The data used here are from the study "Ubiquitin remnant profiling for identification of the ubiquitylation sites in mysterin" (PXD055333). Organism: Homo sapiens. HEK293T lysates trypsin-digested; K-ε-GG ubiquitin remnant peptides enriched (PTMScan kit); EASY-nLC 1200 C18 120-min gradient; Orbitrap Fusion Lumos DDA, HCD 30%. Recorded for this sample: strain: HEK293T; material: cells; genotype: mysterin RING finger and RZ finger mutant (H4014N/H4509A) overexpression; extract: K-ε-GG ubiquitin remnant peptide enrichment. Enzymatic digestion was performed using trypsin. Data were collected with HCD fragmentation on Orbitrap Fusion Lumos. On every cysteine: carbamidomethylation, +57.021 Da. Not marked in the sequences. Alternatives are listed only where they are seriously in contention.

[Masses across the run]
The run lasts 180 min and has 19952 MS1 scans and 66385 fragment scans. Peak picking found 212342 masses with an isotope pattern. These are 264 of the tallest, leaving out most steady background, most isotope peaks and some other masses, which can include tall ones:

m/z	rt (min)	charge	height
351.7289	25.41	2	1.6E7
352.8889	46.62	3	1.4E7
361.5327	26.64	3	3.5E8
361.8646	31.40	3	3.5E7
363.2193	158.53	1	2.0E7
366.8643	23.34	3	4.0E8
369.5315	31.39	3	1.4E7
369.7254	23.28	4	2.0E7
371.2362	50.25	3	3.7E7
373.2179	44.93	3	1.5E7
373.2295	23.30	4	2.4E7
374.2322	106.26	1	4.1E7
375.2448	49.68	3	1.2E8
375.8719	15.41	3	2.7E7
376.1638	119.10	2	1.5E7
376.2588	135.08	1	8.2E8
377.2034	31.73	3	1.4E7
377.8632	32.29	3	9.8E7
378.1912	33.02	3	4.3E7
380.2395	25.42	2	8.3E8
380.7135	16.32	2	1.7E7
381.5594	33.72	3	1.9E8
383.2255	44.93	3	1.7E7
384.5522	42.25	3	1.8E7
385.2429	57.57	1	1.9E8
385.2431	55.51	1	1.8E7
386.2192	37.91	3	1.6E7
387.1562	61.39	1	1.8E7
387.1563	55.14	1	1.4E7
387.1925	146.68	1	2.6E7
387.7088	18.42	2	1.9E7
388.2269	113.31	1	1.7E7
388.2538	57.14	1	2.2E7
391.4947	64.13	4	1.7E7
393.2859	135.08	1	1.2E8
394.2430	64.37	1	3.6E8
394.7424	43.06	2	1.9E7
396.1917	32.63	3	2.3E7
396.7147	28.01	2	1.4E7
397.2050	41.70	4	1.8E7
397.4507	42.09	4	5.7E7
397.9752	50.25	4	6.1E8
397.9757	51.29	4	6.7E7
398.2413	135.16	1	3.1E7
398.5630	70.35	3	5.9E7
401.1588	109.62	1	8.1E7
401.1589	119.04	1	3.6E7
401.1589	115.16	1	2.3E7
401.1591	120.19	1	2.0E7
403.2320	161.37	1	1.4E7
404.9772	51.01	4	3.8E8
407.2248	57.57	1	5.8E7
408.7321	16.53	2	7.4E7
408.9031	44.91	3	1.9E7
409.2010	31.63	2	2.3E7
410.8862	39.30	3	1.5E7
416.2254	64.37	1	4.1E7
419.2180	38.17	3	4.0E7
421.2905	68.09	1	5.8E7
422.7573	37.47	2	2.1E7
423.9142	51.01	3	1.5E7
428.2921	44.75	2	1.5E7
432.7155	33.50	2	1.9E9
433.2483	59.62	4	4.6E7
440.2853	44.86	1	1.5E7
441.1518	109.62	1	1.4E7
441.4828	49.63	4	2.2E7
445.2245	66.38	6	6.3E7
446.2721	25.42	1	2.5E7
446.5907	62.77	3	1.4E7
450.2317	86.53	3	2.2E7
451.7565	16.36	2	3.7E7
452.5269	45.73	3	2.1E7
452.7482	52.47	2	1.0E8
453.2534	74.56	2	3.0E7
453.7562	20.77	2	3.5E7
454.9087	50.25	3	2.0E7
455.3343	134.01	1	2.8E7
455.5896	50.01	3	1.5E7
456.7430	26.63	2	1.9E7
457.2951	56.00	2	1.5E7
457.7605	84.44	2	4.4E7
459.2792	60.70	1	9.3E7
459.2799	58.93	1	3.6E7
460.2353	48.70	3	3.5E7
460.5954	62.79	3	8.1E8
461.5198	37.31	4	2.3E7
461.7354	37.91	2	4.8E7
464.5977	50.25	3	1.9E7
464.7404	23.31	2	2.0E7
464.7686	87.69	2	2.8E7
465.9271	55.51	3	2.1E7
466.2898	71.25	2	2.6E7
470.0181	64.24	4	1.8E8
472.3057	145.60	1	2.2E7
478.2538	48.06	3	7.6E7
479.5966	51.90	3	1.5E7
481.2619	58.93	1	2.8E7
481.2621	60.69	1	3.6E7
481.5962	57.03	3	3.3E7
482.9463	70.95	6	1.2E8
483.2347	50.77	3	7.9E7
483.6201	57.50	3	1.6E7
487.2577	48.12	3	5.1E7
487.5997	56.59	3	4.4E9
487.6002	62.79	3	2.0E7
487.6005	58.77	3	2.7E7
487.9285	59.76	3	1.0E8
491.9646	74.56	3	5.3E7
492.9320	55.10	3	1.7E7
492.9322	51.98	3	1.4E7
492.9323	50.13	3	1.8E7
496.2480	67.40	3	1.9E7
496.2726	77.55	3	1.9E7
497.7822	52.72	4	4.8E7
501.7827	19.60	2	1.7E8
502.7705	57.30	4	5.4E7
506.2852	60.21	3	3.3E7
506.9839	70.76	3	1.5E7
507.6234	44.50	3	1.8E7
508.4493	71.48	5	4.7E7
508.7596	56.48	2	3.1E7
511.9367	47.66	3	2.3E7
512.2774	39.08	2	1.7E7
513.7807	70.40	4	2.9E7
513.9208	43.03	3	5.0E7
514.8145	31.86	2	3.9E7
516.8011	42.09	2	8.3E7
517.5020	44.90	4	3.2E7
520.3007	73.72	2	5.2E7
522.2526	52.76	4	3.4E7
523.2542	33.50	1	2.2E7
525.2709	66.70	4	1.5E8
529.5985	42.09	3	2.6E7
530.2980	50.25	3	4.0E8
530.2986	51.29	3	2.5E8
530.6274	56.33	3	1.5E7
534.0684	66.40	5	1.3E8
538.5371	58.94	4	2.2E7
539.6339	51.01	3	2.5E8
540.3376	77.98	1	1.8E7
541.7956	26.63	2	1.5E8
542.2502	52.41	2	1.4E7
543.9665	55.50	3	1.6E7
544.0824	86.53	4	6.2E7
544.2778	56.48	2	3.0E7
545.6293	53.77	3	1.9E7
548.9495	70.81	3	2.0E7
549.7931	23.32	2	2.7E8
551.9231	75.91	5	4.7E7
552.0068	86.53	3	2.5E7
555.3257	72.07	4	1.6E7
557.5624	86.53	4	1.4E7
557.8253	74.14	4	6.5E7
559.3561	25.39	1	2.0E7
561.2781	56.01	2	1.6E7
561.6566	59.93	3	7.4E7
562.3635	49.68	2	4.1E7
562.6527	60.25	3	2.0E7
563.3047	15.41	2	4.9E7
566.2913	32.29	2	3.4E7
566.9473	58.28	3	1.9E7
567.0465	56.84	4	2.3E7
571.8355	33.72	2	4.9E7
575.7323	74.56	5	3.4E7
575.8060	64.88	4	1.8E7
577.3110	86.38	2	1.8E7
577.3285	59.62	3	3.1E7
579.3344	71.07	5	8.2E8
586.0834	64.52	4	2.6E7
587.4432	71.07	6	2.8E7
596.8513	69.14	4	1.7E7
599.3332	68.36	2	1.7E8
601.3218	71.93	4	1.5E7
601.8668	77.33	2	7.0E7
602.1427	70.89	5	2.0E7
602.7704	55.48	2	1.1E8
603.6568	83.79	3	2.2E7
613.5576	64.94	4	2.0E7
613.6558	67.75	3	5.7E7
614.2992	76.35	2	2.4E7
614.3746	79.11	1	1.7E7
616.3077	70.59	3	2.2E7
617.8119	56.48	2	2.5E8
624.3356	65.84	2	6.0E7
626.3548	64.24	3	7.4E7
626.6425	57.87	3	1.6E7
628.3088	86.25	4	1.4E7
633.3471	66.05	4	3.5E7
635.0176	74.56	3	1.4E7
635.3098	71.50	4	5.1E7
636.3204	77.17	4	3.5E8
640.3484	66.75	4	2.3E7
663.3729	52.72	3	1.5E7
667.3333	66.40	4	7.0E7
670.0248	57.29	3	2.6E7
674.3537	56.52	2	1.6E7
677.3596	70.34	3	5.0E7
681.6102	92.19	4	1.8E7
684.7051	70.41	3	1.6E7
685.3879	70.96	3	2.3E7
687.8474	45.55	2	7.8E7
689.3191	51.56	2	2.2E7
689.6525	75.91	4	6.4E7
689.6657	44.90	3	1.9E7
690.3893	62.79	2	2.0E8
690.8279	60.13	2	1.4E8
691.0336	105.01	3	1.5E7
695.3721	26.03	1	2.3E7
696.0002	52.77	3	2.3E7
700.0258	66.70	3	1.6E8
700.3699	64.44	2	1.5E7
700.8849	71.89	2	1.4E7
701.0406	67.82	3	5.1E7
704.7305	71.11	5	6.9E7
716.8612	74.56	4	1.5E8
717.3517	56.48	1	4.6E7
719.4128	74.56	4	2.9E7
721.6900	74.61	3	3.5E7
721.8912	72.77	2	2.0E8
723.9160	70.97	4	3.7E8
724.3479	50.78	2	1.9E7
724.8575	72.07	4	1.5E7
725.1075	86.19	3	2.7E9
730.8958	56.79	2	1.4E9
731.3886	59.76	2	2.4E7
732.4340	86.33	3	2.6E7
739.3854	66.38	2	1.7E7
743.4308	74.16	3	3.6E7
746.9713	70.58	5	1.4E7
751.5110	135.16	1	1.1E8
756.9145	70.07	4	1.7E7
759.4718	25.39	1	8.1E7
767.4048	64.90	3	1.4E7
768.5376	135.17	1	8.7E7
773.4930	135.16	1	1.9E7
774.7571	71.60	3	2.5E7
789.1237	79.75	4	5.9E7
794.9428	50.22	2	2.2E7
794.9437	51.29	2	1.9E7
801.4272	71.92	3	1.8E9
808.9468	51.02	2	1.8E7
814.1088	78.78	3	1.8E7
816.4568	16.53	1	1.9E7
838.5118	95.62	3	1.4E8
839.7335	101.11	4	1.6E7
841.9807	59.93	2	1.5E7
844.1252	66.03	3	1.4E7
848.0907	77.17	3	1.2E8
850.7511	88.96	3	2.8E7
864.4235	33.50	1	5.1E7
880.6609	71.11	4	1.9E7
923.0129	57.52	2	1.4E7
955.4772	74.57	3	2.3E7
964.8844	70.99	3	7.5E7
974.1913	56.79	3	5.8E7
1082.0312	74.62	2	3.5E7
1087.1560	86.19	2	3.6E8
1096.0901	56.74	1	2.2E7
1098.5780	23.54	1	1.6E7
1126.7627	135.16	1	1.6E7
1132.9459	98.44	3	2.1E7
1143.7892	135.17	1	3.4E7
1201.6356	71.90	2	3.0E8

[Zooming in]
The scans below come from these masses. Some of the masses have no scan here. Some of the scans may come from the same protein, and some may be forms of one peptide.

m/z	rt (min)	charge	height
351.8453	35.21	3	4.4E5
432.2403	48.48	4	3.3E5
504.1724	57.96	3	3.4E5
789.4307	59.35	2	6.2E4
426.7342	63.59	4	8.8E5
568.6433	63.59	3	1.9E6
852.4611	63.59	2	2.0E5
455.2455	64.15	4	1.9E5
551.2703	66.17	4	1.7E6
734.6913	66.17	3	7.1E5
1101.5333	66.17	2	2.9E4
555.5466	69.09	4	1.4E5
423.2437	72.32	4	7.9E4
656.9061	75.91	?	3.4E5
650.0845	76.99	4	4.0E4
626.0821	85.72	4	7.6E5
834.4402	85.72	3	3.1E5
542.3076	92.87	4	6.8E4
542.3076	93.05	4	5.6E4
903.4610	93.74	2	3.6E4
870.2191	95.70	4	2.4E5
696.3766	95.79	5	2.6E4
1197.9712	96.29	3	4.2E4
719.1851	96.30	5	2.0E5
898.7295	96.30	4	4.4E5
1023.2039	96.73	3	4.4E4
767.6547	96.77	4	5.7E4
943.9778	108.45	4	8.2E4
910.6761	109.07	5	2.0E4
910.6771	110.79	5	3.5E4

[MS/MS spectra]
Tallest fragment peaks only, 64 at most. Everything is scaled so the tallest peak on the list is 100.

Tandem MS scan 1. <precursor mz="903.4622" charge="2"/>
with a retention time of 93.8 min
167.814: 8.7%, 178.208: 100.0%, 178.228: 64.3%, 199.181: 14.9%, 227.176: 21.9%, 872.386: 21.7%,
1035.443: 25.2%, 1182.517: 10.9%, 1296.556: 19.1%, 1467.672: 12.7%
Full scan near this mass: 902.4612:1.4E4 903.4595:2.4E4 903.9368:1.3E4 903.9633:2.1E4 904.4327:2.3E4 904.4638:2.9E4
First choice: ILLGLNFYGMDYATSK - highly likely, 90%
Protein: Chitinase domain-containing protein 1 (CHID1, Q9BWS9)
Peak annotations: 872.386: y8+ | 1035.443: y9+ | 1182.517: y10+ | 1296.556: y11+ | 227.176: b2+ | 199.181: a2+

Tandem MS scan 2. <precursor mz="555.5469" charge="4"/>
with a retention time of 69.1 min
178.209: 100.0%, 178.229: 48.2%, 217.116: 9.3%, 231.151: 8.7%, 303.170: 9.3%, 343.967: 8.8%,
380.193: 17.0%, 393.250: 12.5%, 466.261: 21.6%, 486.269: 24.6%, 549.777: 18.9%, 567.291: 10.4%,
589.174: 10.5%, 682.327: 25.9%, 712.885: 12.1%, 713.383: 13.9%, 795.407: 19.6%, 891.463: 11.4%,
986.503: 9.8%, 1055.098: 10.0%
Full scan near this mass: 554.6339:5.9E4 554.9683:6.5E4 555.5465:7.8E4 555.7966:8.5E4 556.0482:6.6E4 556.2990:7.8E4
First choice: DPFRKDPNK[GG]LVLCEVFK - more likely than not, 80%; alternatively DPFRK[GG]DPNKLVLCEVFK - less likely, 10%
Protein: Glutamine synthetase (GLUL, P15104)
Peak annotations, assuming the first: 393.250: y3+ | 682.327: y5+ | 795.407: y6+ | 380.193: b6++ | 712.885: b11++ | 713.383: b11++ M+1

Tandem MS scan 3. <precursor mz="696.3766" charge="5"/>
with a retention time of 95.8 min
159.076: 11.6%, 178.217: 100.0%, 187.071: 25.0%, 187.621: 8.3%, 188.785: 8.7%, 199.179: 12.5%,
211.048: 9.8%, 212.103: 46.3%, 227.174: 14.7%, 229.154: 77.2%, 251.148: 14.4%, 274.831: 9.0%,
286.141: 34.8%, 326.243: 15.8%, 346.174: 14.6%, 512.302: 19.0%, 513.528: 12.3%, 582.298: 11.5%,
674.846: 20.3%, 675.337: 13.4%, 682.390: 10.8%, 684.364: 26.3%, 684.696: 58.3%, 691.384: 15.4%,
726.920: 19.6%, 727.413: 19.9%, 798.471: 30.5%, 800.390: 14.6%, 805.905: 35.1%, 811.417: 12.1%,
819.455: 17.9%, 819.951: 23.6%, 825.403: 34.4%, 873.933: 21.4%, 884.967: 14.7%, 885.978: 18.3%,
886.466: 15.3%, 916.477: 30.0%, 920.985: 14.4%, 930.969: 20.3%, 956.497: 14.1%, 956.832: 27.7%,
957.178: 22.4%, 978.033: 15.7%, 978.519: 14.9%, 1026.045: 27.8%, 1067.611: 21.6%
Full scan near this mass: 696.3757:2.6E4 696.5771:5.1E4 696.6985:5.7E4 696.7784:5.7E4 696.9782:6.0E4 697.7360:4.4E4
First choice: DAVLLVFANKQDLPNAMNAAEITDKLGLHSLR - highly likely, 90%
Protein: ADP-ribosylation factor 1 (ARF1, P84077) (or a close relative)
Peak annotations: 682.390: y6+ | 691.384: y12++ | 726.920: y13++ | 819.455: y15++ | 884.967: y16++ | 1026.045: y19++ | 684.364: y19+++ | 956.497: y26+++ | 187.071: b2+ | 286.141: b3+ | 512.302: b5+ | 819.951: b15++ | 920.985: b17++ | 159.076: a2+ | 326.243: int VLL | 684.696: y19+++ M+1 | 956.832: y26+++ M+1

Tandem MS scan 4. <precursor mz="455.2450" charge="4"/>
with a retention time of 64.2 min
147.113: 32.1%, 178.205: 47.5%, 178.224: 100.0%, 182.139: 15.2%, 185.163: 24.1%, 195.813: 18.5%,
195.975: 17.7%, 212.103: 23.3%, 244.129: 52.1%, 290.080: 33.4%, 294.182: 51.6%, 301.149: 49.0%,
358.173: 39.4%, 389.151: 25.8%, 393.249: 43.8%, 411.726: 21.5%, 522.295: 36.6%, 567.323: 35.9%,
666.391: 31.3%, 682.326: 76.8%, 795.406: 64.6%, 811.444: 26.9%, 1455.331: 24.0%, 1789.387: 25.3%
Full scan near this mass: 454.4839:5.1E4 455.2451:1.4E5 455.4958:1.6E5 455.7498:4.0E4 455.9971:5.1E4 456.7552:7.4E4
First choice: K[GG]DPNK[GG]LVLCEVFK - highly likely, 90%
Protein: Glutamine synthetase (GLUL, P15104)
Peak annotations: 147.113: y1+ | 294.182: y2+ | 393.249: y3+ | 522.295: y4+ | 682.326: y5+ | 795.406: y6+ | 358.173: b2+ | 389.151: int CEV | 567.323: int PNK[GG]L | 666.391: int PNK[GG]LV

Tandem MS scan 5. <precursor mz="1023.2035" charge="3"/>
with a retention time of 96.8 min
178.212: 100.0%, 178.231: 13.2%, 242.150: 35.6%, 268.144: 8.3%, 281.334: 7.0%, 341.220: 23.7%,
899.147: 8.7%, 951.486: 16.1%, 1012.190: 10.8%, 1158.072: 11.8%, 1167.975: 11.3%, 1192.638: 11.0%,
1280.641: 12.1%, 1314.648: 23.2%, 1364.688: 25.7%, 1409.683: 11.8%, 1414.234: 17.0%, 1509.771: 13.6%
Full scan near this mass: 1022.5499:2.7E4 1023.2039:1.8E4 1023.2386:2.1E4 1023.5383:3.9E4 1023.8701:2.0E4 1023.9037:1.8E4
First choice: LQVVAK[GG]DIADTYKVETDIIVADFSSGR - more likely than not, 80%; alternatively LQVVAKDIADTYK[GG]VETDIIVADFSSGR - less likely, 5%
Protein: Inactive hydroxysteroid dehydrogenase-like protein 1 (HSDL1, Q3SXM5)
Peak annotations, assuming the first: 951.486: y9+ | 1280.641: y12+ | 1409.683: y13+ | 1158.072: y21++ | 1314.648: y23++ | 242.150: b2+ | 341.220: b3+

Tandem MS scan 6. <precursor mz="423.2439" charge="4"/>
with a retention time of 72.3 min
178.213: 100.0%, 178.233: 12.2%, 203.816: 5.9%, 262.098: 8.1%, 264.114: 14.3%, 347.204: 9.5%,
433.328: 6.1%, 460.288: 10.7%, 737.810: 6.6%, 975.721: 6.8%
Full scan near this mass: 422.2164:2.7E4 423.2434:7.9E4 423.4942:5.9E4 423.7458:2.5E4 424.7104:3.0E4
First choice: none found

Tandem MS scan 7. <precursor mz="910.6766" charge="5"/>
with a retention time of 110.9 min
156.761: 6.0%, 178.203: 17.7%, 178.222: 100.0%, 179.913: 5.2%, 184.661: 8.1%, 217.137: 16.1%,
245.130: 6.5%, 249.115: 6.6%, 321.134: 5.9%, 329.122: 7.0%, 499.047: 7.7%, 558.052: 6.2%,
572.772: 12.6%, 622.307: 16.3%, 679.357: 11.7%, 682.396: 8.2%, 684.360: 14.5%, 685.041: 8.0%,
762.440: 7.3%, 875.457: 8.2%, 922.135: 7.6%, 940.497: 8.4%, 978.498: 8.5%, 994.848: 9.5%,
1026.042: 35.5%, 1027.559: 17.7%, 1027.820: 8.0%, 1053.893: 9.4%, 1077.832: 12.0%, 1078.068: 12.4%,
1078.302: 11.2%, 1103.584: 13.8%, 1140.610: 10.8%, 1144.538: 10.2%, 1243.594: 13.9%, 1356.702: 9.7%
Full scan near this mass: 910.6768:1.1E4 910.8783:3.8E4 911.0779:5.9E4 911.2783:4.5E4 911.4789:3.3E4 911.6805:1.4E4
Compared with scan 3, this peptide measures about 1071.50 Da heavier. Recurring here: that scan's y6+, y19++ and y19+++.
First choice: MLAEDELRDAVLLVFANK[GG]QDLPNAMNAAEITDKLGLHSLR - about even, 60%
Protein: ADP-ribosylation factor 1 (ARF1, P84077) (or a close relative), if the peptide is right
Peak annotations: 682.396: y6+ | 762.440: y14++ | 1026.042: y19++ | 684.360: y19+++ | 245.130: b2+ | 1144.538: b10+ | 572.772: b10++ | 1243.594: b11+ | 622.307: b11++ | 1356.702: b12+ | 217.137: a2+

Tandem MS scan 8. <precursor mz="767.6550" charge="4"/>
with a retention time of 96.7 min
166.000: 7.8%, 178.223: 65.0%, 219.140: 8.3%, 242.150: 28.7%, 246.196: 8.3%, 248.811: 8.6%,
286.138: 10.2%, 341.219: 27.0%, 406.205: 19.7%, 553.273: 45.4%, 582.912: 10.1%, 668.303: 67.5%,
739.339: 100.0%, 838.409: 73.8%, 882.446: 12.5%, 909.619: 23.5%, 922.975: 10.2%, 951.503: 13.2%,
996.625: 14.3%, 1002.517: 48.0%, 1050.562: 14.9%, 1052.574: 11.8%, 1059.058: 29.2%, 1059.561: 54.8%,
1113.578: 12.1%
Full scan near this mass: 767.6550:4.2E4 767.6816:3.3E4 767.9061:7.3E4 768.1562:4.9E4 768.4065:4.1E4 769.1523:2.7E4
First choice: LQVVAK[GG]DIADTYKVETDIIVADFSSGR - about even, 50%; alternatively LQVVAKDIADTYK[GG]VETDIIVADFSSGR - about even, 40%
Protein: Inactive hydroxysteroid dehydrogenase-like protein 1 (HSDL1, Q3SXM5)
Peak annotations, assuming the first: 406.205: y4+ | 553.273: y5+ | 668.303: y6+ | 739.339: y7+ | 838.409: y8+ | 951.503: y9+ | 242.150: b2+ | 341.219: b3+ | 1002.517: b17++ | 1059.058: b18++ | 1050.562: b18-NH3++ | 286.138: int VAD | 1059.561: b18++ M+1

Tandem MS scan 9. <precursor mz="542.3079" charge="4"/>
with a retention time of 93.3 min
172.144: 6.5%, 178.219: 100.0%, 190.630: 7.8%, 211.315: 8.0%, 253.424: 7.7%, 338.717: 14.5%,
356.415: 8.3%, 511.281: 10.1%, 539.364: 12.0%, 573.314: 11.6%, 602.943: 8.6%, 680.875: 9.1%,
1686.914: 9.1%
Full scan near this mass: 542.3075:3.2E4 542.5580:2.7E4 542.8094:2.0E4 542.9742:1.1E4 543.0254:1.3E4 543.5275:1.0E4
First choice: RVGLIHMLTHLAEALHQAR - about even, 60%
Protein: Chitinase domain-containing protein 1 (CHID1, Q9BWS9), if the peptide is right
Peak annotations: 511.281: y4+ | 573.314: y10++ | 539.364: b5+ | 338.717: b6++

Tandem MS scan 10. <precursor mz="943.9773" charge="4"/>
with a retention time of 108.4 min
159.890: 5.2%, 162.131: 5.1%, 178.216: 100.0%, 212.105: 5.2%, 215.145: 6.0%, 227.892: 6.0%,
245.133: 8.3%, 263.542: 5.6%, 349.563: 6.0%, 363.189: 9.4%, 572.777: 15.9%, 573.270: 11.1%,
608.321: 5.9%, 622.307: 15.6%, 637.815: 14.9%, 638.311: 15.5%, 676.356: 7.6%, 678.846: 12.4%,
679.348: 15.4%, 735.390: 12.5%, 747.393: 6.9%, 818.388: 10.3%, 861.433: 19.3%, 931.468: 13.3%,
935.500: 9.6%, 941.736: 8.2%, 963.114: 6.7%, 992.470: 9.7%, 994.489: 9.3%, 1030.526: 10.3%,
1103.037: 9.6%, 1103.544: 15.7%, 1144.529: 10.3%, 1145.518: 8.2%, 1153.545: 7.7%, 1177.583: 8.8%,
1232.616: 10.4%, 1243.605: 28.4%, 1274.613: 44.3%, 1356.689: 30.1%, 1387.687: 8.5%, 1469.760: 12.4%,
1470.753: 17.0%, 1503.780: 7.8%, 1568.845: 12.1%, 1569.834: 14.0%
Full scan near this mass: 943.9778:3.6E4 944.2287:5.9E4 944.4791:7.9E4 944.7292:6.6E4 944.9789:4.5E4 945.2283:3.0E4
First choice: MLAEDELRDAVLLVFANK[GG]QDLPNAMNAAEITDK - highly likely, 90%
Protein: ADP-ribosylation factor 1 (ARF1, P84077) (or a close relative)
Peak annotations: 363.189: y3+ | 676.356: y6+ | 747.393: y7+ | 861.433: y8+ | 992.470: y9+ | 1274.613: y12+ | 637.815: y12++ | 1387.687: y13+ | 1103.037: y19++ | 245.133: b2+ | 1144.529: b10+ | 572.777: b10++ | 1243.605: b11+ | 622.307: b11++ | 1356.689: b12+ | 678.846: b12++ | 1469.760: b13+ | 735.390: b13++ | 1568.845: b14+ | 212.105: int PN | 638.311: y12++ M+1 | 679.348: b12++ M+1 | 1103.544: y19++ M+1 | 1470.753: b13+ M+1

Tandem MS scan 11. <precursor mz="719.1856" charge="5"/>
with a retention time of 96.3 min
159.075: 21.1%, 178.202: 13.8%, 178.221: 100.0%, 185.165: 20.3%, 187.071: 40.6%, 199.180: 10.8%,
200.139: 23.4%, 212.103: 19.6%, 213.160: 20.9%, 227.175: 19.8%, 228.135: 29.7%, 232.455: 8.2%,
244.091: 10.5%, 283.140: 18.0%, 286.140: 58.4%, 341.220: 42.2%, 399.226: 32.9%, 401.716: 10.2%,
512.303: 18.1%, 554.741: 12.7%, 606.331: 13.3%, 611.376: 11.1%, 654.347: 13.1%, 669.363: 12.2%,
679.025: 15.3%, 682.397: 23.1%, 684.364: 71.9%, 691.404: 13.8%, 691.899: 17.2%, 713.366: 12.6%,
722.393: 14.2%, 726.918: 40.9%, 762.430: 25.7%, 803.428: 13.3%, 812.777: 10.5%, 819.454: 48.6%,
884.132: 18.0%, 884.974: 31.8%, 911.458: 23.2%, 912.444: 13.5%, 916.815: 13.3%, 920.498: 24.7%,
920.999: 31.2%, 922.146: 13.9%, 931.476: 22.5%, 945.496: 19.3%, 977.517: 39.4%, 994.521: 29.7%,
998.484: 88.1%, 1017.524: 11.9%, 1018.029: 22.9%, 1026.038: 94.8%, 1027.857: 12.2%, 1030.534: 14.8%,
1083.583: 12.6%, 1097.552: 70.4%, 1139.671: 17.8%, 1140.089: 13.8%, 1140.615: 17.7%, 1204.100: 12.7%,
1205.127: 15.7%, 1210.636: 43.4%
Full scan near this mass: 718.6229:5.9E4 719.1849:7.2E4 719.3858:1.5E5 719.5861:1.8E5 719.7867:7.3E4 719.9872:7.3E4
Against scan 3, the neutral mass is about 114.04 Da heavier. The peaks in common include that scan's b3+, b5+, y6+, y13++, y15++, y16++, y19++ and y19+++. Shifted by that mass, divided by the ion's charge: that scan's y26+++ to 994.521.
First choice: DAVLLVFANK[GG]QDLPNAMNAAEITDKLGLHSLR - almost certain, 99%
Protein: ADP-ribosylation factor 1 (ARF1, P84077) (or a close relative)
Peak annotations: 682.397: y6+ | 228.135: y6+++ | 1139.671: y10+ | 691.404: y12++ | 726.918: y13++ | 762.430: y14++ | 819.454: y15++ | 884.974: y16++ | 920.498: y17++ | 977.517: y18++ | 1026.038: y19++ | 684.364: y19+++ | 1140.089: y21++ | 1204.100: y22++ | 945.496: y25+++ | 994.521: y26+++ | 187.071: b2+ | 286.140: b3+ | 399.226: b4+ | 512.303: b5+ | 611.376: b6+ | 1017.524: y19-NH3++ | 1097.552: b20-NH3++ | 159.075: a2+ | 185.165: int VL-CO | 199.180: int LL-CO | 212.103: int PN | 213.160: int VL | 227.175: int LL | 244.091: int QD | 283.140: int PNA | 691.899: y12++ M+1 | 920.999: y17++ M+1 | 1018.029: y19-NH3++ M+1

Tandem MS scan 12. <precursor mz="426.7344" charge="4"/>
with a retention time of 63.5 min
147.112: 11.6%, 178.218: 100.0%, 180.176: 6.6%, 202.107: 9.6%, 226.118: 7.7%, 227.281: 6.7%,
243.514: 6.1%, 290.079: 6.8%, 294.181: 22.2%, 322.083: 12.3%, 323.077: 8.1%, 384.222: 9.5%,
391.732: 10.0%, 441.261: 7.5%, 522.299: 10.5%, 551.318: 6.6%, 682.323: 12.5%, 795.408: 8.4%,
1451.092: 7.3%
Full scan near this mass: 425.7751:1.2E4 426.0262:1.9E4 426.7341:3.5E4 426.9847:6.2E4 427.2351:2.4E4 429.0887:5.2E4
Against scan 4, this peptide measures about 114.04 Da lighter. Recurring here: scan 4's y1+, y2+, y5+ and y6+.
First choice: KDPNK[GG]LVLCEVFK - about even, 55%; alternatively K[GG]DPNKLVLCEVFK - less likely, 35%
Protein: Glutamine synthetase (GLUL, P15104)
Peak annotations, assuming the first: 147.112: y1+ | 294.181: y2+ | 682.323: y5+ | 795.408: y6+ | 226.118: b2-H2O+

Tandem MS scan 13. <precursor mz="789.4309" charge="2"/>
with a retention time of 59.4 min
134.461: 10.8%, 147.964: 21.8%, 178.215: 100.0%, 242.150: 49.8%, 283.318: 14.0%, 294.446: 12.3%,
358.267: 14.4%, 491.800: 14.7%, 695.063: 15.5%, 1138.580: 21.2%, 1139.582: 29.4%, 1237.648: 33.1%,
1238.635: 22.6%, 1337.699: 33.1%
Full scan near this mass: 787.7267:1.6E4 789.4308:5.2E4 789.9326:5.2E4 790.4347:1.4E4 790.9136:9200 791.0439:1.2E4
First choice: LQVVAK[GG]DIADTYK - more likely than not, 75%; alternatively LQVVAKDIADTYK[GG] - less likely, 10%
Protein: Inactive hydroxysteroid dehydrogenase-like protein 1 (HSDL1, Q3SXM5)
Peak annotations, assuming the first: 1138.580: y9+ | 1237.648: y10+ | 242.150: b2+ | 1139.582: y9+ M+1

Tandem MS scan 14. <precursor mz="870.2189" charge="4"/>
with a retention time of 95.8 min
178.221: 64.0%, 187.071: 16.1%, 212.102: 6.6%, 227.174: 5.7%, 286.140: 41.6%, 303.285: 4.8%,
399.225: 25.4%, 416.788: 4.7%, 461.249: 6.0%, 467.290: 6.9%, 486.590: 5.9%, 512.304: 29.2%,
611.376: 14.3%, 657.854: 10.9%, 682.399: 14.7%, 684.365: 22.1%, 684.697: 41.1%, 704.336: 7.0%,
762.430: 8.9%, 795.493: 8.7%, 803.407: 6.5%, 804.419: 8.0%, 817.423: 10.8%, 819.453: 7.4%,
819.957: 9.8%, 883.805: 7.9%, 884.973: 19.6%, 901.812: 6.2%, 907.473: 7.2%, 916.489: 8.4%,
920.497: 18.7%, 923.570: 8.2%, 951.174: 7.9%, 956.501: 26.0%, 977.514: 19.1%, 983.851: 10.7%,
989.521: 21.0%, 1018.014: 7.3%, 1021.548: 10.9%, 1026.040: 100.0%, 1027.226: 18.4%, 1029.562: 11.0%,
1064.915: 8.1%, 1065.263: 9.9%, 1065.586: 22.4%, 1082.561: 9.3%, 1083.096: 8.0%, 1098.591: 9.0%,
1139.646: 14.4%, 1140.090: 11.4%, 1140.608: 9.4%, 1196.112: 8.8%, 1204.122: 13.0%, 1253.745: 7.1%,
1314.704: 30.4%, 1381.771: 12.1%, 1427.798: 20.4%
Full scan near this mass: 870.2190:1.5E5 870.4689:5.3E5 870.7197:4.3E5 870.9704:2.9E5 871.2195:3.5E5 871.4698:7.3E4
The same neutral mass as scan 3, in a different charge state and at about the same time. The peaks in common include scan 3's b5+, b15++, y6+, y15++, y16++, y19++, y19+++ and y26+++.
First choice: DAVLLVFANKQDLPNAMNAAEITDKLGLHSLR - almost certain, 99%
Protein: ADP-ribosylation factor 1 (ARF1, P84077) (or a close relative)
Peak annotations: 682.399: y6+ | 795.493: y7+ | 923.570: y8+ | 1139.646: y10+ | 1381.771: y12+ | 762.430: y14++ | 819.453: y15++ | 884.973: y16++ | 920.497: y17++ | 977.514: y18++ | 1026.040: y19++ | 684.365: y19+++ | 1082.561: y20++ | 1140.090: y21++ | 1204.122: y22++ | 883.805: y24+++ | 907.473: y25+++ | 956.501: y26+++ | 1027.226: y28+++ | 1064.915: y29+++ | 187.071: b2+ | 286.140: b3+ | 399.225: b4+ | 512.304: b5+ | 611.376: b6+ | 1314.704: b12+ | 657.854: b12++ | 1427.798: b13+ | 819.957: b15++ | 989.521: b28+++ | 212.102: int PN | 227.174: int LL | 461.249: int FANK | 684.697: y19+++ M+1

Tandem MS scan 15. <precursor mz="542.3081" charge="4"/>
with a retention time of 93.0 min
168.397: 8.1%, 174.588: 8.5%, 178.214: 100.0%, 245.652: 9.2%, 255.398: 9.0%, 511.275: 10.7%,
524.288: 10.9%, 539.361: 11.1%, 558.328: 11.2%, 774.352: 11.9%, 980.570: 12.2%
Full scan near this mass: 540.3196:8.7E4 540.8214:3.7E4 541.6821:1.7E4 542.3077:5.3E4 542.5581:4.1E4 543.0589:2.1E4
First choice: RVGLIHMLTHLAEALHQAR - about even, 60%
Protein: Chitinase domain-containing protein 1 (CHID1, Q9BWS9), if the peptide is right
Peak annotations: 511.275: y4+ | 539.361: b5+

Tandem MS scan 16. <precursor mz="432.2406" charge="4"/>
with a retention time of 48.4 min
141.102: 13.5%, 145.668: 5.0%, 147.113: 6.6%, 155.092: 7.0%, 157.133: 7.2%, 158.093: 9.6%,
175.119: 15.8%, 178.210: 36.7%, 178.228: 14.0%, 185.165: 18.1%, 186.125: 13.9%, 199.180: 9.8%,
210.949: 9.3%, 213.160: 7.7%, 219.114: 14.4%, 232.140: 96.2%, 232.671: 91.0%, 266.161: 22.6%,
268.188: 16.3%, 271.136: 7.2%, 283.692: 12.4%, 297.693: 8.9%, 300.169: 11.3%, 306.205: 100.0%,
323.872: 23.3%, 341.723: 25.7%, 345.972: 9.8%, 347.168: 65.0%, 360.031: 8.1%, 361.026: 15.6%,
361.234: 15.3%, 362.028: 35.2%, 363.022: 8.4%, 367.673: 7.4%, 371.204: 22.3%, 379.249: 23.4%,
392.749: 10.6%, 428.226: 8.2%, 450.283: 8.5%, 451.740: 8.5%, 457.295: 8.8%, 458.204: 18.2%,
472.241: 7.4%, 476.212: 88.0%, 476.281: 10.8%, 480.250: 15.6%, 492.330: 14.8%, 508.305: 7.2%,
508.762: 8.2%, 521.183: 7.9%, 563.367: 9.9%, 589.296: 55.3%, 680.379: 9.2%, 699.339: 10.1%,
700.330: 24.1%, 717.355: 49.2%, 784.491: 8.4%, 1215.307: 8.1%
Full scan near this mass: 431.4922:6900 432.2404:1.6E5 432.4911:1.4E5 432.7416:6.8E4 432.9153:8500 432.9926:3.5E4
First choice: unknown

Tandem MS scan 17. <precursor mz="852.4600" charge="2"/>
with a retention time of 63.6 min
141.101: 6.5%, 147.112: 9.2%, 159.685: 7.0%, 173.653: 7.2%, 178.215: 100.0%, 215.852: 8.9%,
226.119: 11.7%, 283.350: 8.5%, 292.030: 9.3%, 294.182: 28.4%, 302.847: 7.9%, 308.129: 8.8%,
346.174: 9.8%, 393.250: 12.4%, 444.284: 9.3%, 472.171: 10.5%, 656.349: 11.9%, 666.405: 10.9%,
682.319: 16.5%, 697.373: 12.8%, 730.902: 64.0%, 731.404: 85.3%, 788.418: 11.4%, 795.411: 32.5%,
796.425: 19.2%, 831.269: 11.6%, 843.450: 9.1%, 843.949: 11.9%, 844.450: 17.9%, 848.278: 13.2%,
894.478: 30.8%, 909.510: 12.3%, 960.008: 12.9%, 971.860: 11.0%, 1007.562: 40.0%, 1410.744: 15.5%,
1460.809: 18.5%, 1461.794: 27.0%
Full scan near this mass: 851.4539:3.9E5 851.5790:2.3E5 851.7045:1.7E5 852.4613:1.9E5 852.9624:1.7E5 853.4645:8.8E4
Against scan 4, the neutral mass is about 114.05 Da lighter. The peaks in common include that scan's y1+, y2+, y3+, y5+ and y6+.
First choice: KDPNK[GG]LVLCEVFK - almost certain, 99%
Protein: Glutamine synthetase (GLUL, P15104)
Peak annotations: 147.112: y1+ | 294.182: y2+ | 393.250: y3+ | 682.319: y5+ | 795.411: y6+ | 894.478: y7+ | 1007.562: y8+ | 1460.809: y11+ | 730.902: y11++ | 788.418: y12++ | 697.373: b5+ | 909.510: b7+ | 656.349: b10++ | 1410.744: b11+ | 226.119: b2-H2O+ | 843.450: parent-H2O++ | 843.949: parent-NH3++ | 731.404: y11++ M+1 | 844.450: parent-NH3++ M+1

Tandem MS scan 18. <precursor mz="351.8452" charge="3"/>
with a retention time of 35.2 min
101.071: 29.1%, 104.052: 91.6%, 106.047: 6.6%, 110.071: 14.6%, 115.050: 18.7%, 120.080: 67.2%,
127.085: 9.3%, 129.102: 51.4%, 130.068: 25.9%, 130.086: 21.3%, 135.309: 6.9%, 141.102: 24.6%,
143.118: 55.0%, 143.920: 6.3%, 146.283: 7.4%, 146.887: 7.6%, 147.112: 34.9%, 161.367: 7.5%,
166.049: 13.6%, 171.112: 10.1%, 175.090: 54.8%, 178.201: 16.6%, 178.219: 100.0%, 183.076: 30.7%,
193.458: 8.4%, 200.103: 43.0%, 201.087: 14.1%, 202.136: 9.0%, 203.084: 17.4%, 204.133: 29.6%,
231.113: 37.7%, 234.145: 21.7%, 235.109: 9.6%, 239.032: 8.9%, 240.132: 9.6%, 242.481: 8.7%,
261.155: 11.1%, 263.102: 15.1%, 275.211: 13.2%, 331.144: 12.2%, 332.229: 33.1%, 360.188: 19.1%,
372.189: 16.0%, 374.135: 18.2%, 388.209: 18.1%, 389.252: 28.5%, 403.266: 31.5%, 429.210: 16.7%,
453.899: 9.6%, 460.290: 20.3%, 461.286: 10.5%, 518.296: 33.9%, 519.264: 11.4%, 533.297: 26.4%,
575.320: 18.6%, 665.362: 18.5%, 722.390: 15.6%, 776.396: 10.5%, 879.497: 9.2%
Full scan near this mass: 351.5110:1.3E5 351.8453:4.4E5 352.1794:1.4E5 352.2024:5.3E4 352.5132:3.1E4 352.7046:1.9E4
First choice: unassigned

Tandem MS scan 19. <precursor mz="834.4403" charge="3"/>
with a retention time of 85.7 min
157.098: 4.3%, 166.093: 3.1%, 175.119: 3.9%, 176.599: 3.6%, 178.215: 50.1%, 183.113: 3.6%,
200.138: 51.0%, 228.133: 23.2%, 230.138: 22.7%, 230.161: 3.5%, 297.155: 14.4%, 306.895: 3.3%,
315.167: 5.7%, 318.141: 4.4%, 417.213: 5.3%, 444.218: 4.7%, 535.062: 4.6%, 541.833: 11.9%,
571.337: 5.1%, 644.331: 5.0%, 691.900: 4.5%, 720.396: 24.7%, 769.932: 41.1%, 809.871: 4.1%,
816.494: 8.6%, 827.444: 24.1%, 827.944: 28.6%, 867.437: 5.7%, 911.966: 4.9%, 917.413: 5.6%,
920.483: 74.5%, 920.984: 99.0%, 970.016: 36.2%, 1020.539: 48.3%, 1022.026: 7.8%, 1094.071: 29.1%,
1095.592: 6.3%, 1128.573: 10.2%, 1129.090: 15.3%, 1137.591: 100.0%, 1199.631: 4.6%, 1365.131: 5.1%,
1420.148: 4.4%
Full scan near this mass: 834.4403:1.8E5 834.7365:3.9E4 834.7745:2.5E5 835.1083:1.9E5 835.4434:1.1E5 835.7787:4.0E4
First choice: NISFTVWDVGGQDK[GG]IRPLWR - almost certain, 99%
Protein: ADP-ribosylation factor 1 (ARF1, P84077) (or a close relative)
Peak annotations: 175.119: y1+ | 571.337: y4+ | 541.833: y7++ | 720.396: y11++ | 769.932: y12++ | 827.444: y13++ | 920.483: y14++ | 970.016: y15++ | 1020.539: y16++ | 1094.071: y17++ | 1137.591: y18++ | 228.133: b2+ | 315.167: b3+ | 911.966: y14-NH3++ | 1128.573: y18-H2O++ | 1129.090: y18-NH3++ | 297.155: b3-H2O+ | 444.218: b4-H2O+ | 644.331: b6-H2O+ | 200.138: a2+ | 157.098: int VG | 827.944: y13++ M+1 | 920.984: y14++ M+1

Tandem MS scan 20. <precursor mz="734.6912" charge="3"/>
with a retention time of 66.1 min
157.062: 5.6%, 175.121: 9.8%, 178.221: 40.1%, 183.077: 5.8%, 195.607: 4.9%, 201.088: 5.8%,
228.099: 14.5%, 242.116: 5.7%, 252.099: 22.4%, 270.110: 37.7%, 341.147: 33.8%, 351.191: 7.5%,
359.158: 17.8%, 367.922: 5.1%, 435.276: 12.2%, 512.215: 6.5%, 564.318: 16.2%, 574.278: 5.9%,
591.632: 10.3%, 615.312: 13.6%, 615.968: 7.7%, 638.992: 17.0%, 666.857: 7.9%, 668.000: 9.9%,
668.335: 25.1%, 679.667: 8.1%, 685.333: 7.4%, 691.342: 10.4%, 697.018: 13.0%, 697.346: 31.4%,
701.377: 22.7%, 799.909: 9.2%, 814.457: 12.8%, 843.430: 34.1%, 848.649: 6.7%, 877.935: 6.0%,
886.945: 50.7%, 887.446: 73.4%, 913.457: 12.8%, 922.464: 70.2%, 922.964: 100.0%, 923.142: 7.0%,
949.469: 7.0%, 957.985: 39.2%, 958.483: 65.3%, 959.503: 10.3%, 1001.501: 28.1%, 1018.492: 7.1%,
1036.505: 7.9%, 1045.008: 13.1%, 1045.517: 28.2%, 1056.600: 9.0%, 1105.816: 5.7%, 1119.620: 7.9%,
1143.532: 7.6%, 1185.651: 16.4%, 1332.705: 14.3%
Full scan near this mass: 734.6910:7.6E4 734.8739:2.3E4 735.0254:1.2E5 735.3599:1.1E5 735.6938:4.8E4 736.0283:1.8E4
First choice: [Acetyl]-ASSAASSEHFEK[GG]LHEIFR - almost certain, 99%
Protein: Vesicle transport through interaction with t-SNAREs homolog 1B (VTI1B, Q9UEU0)
Peak annotations: 175.121: y1+ | 435.276: y3+ | 564.318: y4+ | 701.377: y5+ | 351.191: y5++ | 814.457: y6+ | 1056.600: y7+ | 1185.651: y8+ | 1332.705: y9+ | 666.857: y9++ | 799.909: y11++ | 843.430: y12++ | 886.945: y13++ | 922.464: y14++ | 957.985: y15++ | 638.992: y15+++ | 1001.501: y16++ | 668.000: y16+++ | 1045.008: y17++ | 201.088: b2+ | 359.158: b4+ | 877.935: y13-H2O++ | 913.457: y14-H2O++ | 949.469: y15-NH3++ | 1036.505: y17-NH3++ | 183.077: b2-H2O+ | 270.110: b3-H2O+ | 341.147: b4-H2O+ | 887.446: y13++ M+1 | 922.964: y14++ M+1 | 958.483: y15++ M+1 | 1045.517: y17++ M+1

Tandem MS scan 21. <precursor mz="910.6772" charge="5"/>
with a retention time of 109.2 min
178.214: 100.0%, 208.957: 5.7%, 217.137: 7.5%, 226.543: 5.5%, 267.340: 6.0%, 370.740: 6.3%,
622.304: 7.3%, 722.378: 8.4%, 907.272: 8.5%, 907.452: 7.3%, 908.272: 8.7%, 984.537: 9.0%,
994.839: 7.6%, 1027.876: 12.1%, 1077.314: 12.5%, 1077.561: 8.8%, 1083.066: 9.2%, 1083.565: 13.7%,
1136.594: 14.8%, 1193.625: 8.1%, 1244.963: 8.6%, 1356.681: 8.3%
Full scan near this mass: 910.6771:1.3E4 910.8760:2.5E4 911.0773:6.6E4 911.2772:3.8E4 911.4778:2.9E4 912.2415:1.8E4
First choice: MLAEDELRDAVLLVFANKQDLPNAMNAAEITDK[GG]LGLHSLR - about even, 60%
Protein: ADP-ribosylation factor 1 (ARF1, P84077) (or a close relative), if the peptide is right
Peak annotations: 1083.066: y19++ | 722.378: y19+++ | 622.304: b11++ | 1356.681: b12+ | 1136.594: b20++ | 217.137: a2+ | 907.272: parent-NH3^5 | 1083.565: y19++ M+1

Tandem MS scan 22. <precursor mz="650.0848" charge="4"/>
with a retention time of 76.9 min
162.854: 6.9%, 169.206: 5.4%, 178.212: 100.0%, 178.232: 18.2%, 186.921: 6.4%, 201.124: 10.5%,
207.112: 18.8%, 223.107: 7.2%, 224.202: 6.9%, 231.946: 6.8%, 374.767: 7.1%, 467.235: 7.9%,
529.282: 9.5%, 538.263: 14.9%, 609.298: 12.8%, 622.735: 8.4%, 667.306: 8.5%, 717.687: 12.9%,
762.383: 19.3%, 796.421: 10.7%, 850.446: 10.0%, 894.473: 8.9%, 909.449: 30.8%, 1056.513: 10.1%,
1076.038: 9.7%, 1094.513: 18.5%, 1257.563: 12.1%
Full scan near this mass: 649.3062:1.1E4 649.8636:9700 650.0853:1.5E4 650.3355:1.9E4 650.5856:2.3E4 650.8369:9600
First choice: FSLVPHNYGLVLYENK[GG]AAYER - highly likely, 90%
Protein: Protein Niban 2 (NIBAN2, Q96TA1)
Peak annotations: 538.263: y4+ | 609.298: y5+ | 1094.513: y8+ | 1257.563: y9+ | 1076.038: y17++ | 717.687: y17+++ | 207.112: a2+

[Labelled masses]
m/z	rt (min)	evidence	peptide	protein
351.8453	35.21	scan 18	no label	-
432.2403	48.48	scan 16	no label	-
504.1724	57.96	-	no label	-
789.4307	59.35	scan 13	LQVVAK[GG]DIADTYK (site uncertain)	HSDL1
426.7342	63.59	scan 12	KDPNK[GG]LVLCEVFK (site uncertain)	GLUL
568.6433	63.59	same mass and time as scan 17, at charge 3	KDPNK[GG]LVLCEVFK	GLUL
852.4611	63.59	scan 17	KDPNK[GG]LVLCEVFK	GLUL
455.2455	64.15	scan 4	K[GG]DPNK[GG]LVLCEVFK	GLUL
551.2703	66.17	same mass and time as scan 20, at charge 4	[Acetyl]-ASSAASSEHFEK[GG]LHEIFR	VTI1B
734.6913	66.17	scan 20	[Acetyl]-ASSAASSEHFEK[GG]LHEIFR	VTI1B
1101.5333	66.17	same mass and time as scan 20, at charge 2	[Acetyl]-ASSAASSEHFEK[GG]LHEIFR	VTI1B
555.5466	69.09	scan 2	DPFRKDPNK[GG]LVLCEVFK (site uncertain)	GLUL
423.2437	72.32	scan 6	no label	-
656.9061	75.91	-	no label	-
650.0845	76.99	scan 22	FSLVPHNYGLVLYENK[GG]AAYER	NIBAN2
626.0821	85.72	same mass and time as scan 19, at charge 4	NISFTVWDVGGQDK[GG]IRPLWR	ARF1 (or a close relative)
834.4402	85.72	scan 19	NISFTVWDVGGQDK[GG]IRPLWR	ARF1 (or a close relative)
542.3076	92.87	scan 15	RVGLIHMLTHLAEALHQAR (uncertain)	CHID1, if the peptide is right
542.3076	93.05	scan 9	RVGLIHMLTHLAEALHQAR (uncertain)	CHID1, if the peptide is right
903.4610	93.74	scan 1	ILLGLNFYGMDYATSK	CHID1
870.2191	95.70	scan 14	DAVLLVFANKQDLPNAMNAAEITDKLGLHSLR	ARF1 (or a close relative)
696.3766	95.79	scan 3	DAVLLVFANKQDLPNAMNAAEITDKLGLHSLR	ARF1 (or a close relative)
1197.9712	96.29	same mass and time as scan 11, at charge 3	DAVLLVFANK[GG]QDLPNAMNAAEITDKLGLHSLR	ARF1 (or a close relative)
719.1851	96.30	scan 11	DAVLLVFANK[GG]QDLPNAMNAAEITDKLGLHSLR	ARF1 (or a close relative)
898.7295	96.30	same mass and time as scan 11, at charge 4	DAVLLVFANK[GG]QDLPNAMNAAEITDKLGLHSLR	ARF1 (or a close relative)
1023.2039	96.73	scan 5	LQVVAK[GG]DIADTYKVETDIIVADFSSGR (site uncertain)	HSDL1
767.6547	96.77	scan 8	LQVVAK[GG]DIADTYKVETDIIVADFSSGR (site uncertain)	HSDL1
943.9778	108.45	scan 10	MLAEDELRDAVLLVFANK[GG]QDLPNAMNAAEITDK	ARF1 (or a close relative)
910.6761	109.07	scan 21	MLAEDELRDAVLLVFANKQDLPNAMNAAEITDK[GG]LGLHSLR (uncertain)	ARF1 (or a close relative), if the peptide is right
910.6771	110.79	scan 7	MLAEDELRDAVLLVFANK[GG]QDLPNAMNAAEITDKLGLHSLR (uncertain)	ARF1 (or a close relative), if the peptide is right

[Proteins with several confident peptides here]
- Scans 2, 4, 12 and 17: 2 peptides of Glutamine synthetase (GLUL, P15104). These scans cover residues 87-103 of its 373 residues.
- Scans 3, 10, 11, 14 and 19: 3 peptides of ADP-ribosylation factor 1 (ARF1, P84077). These scans cover residues 60-79 and 110-149 of its 181 residues. Each could also come from a close relative. Scans 7 and 21 may belong here too.
- Scans 5, 8 and 13: 2 peptides of Inactive hydroxysteroid dehydrogenase-like protein 1 (HSDL1, Q3SXM5). These scans cover residues 104-130 of its 330 residues.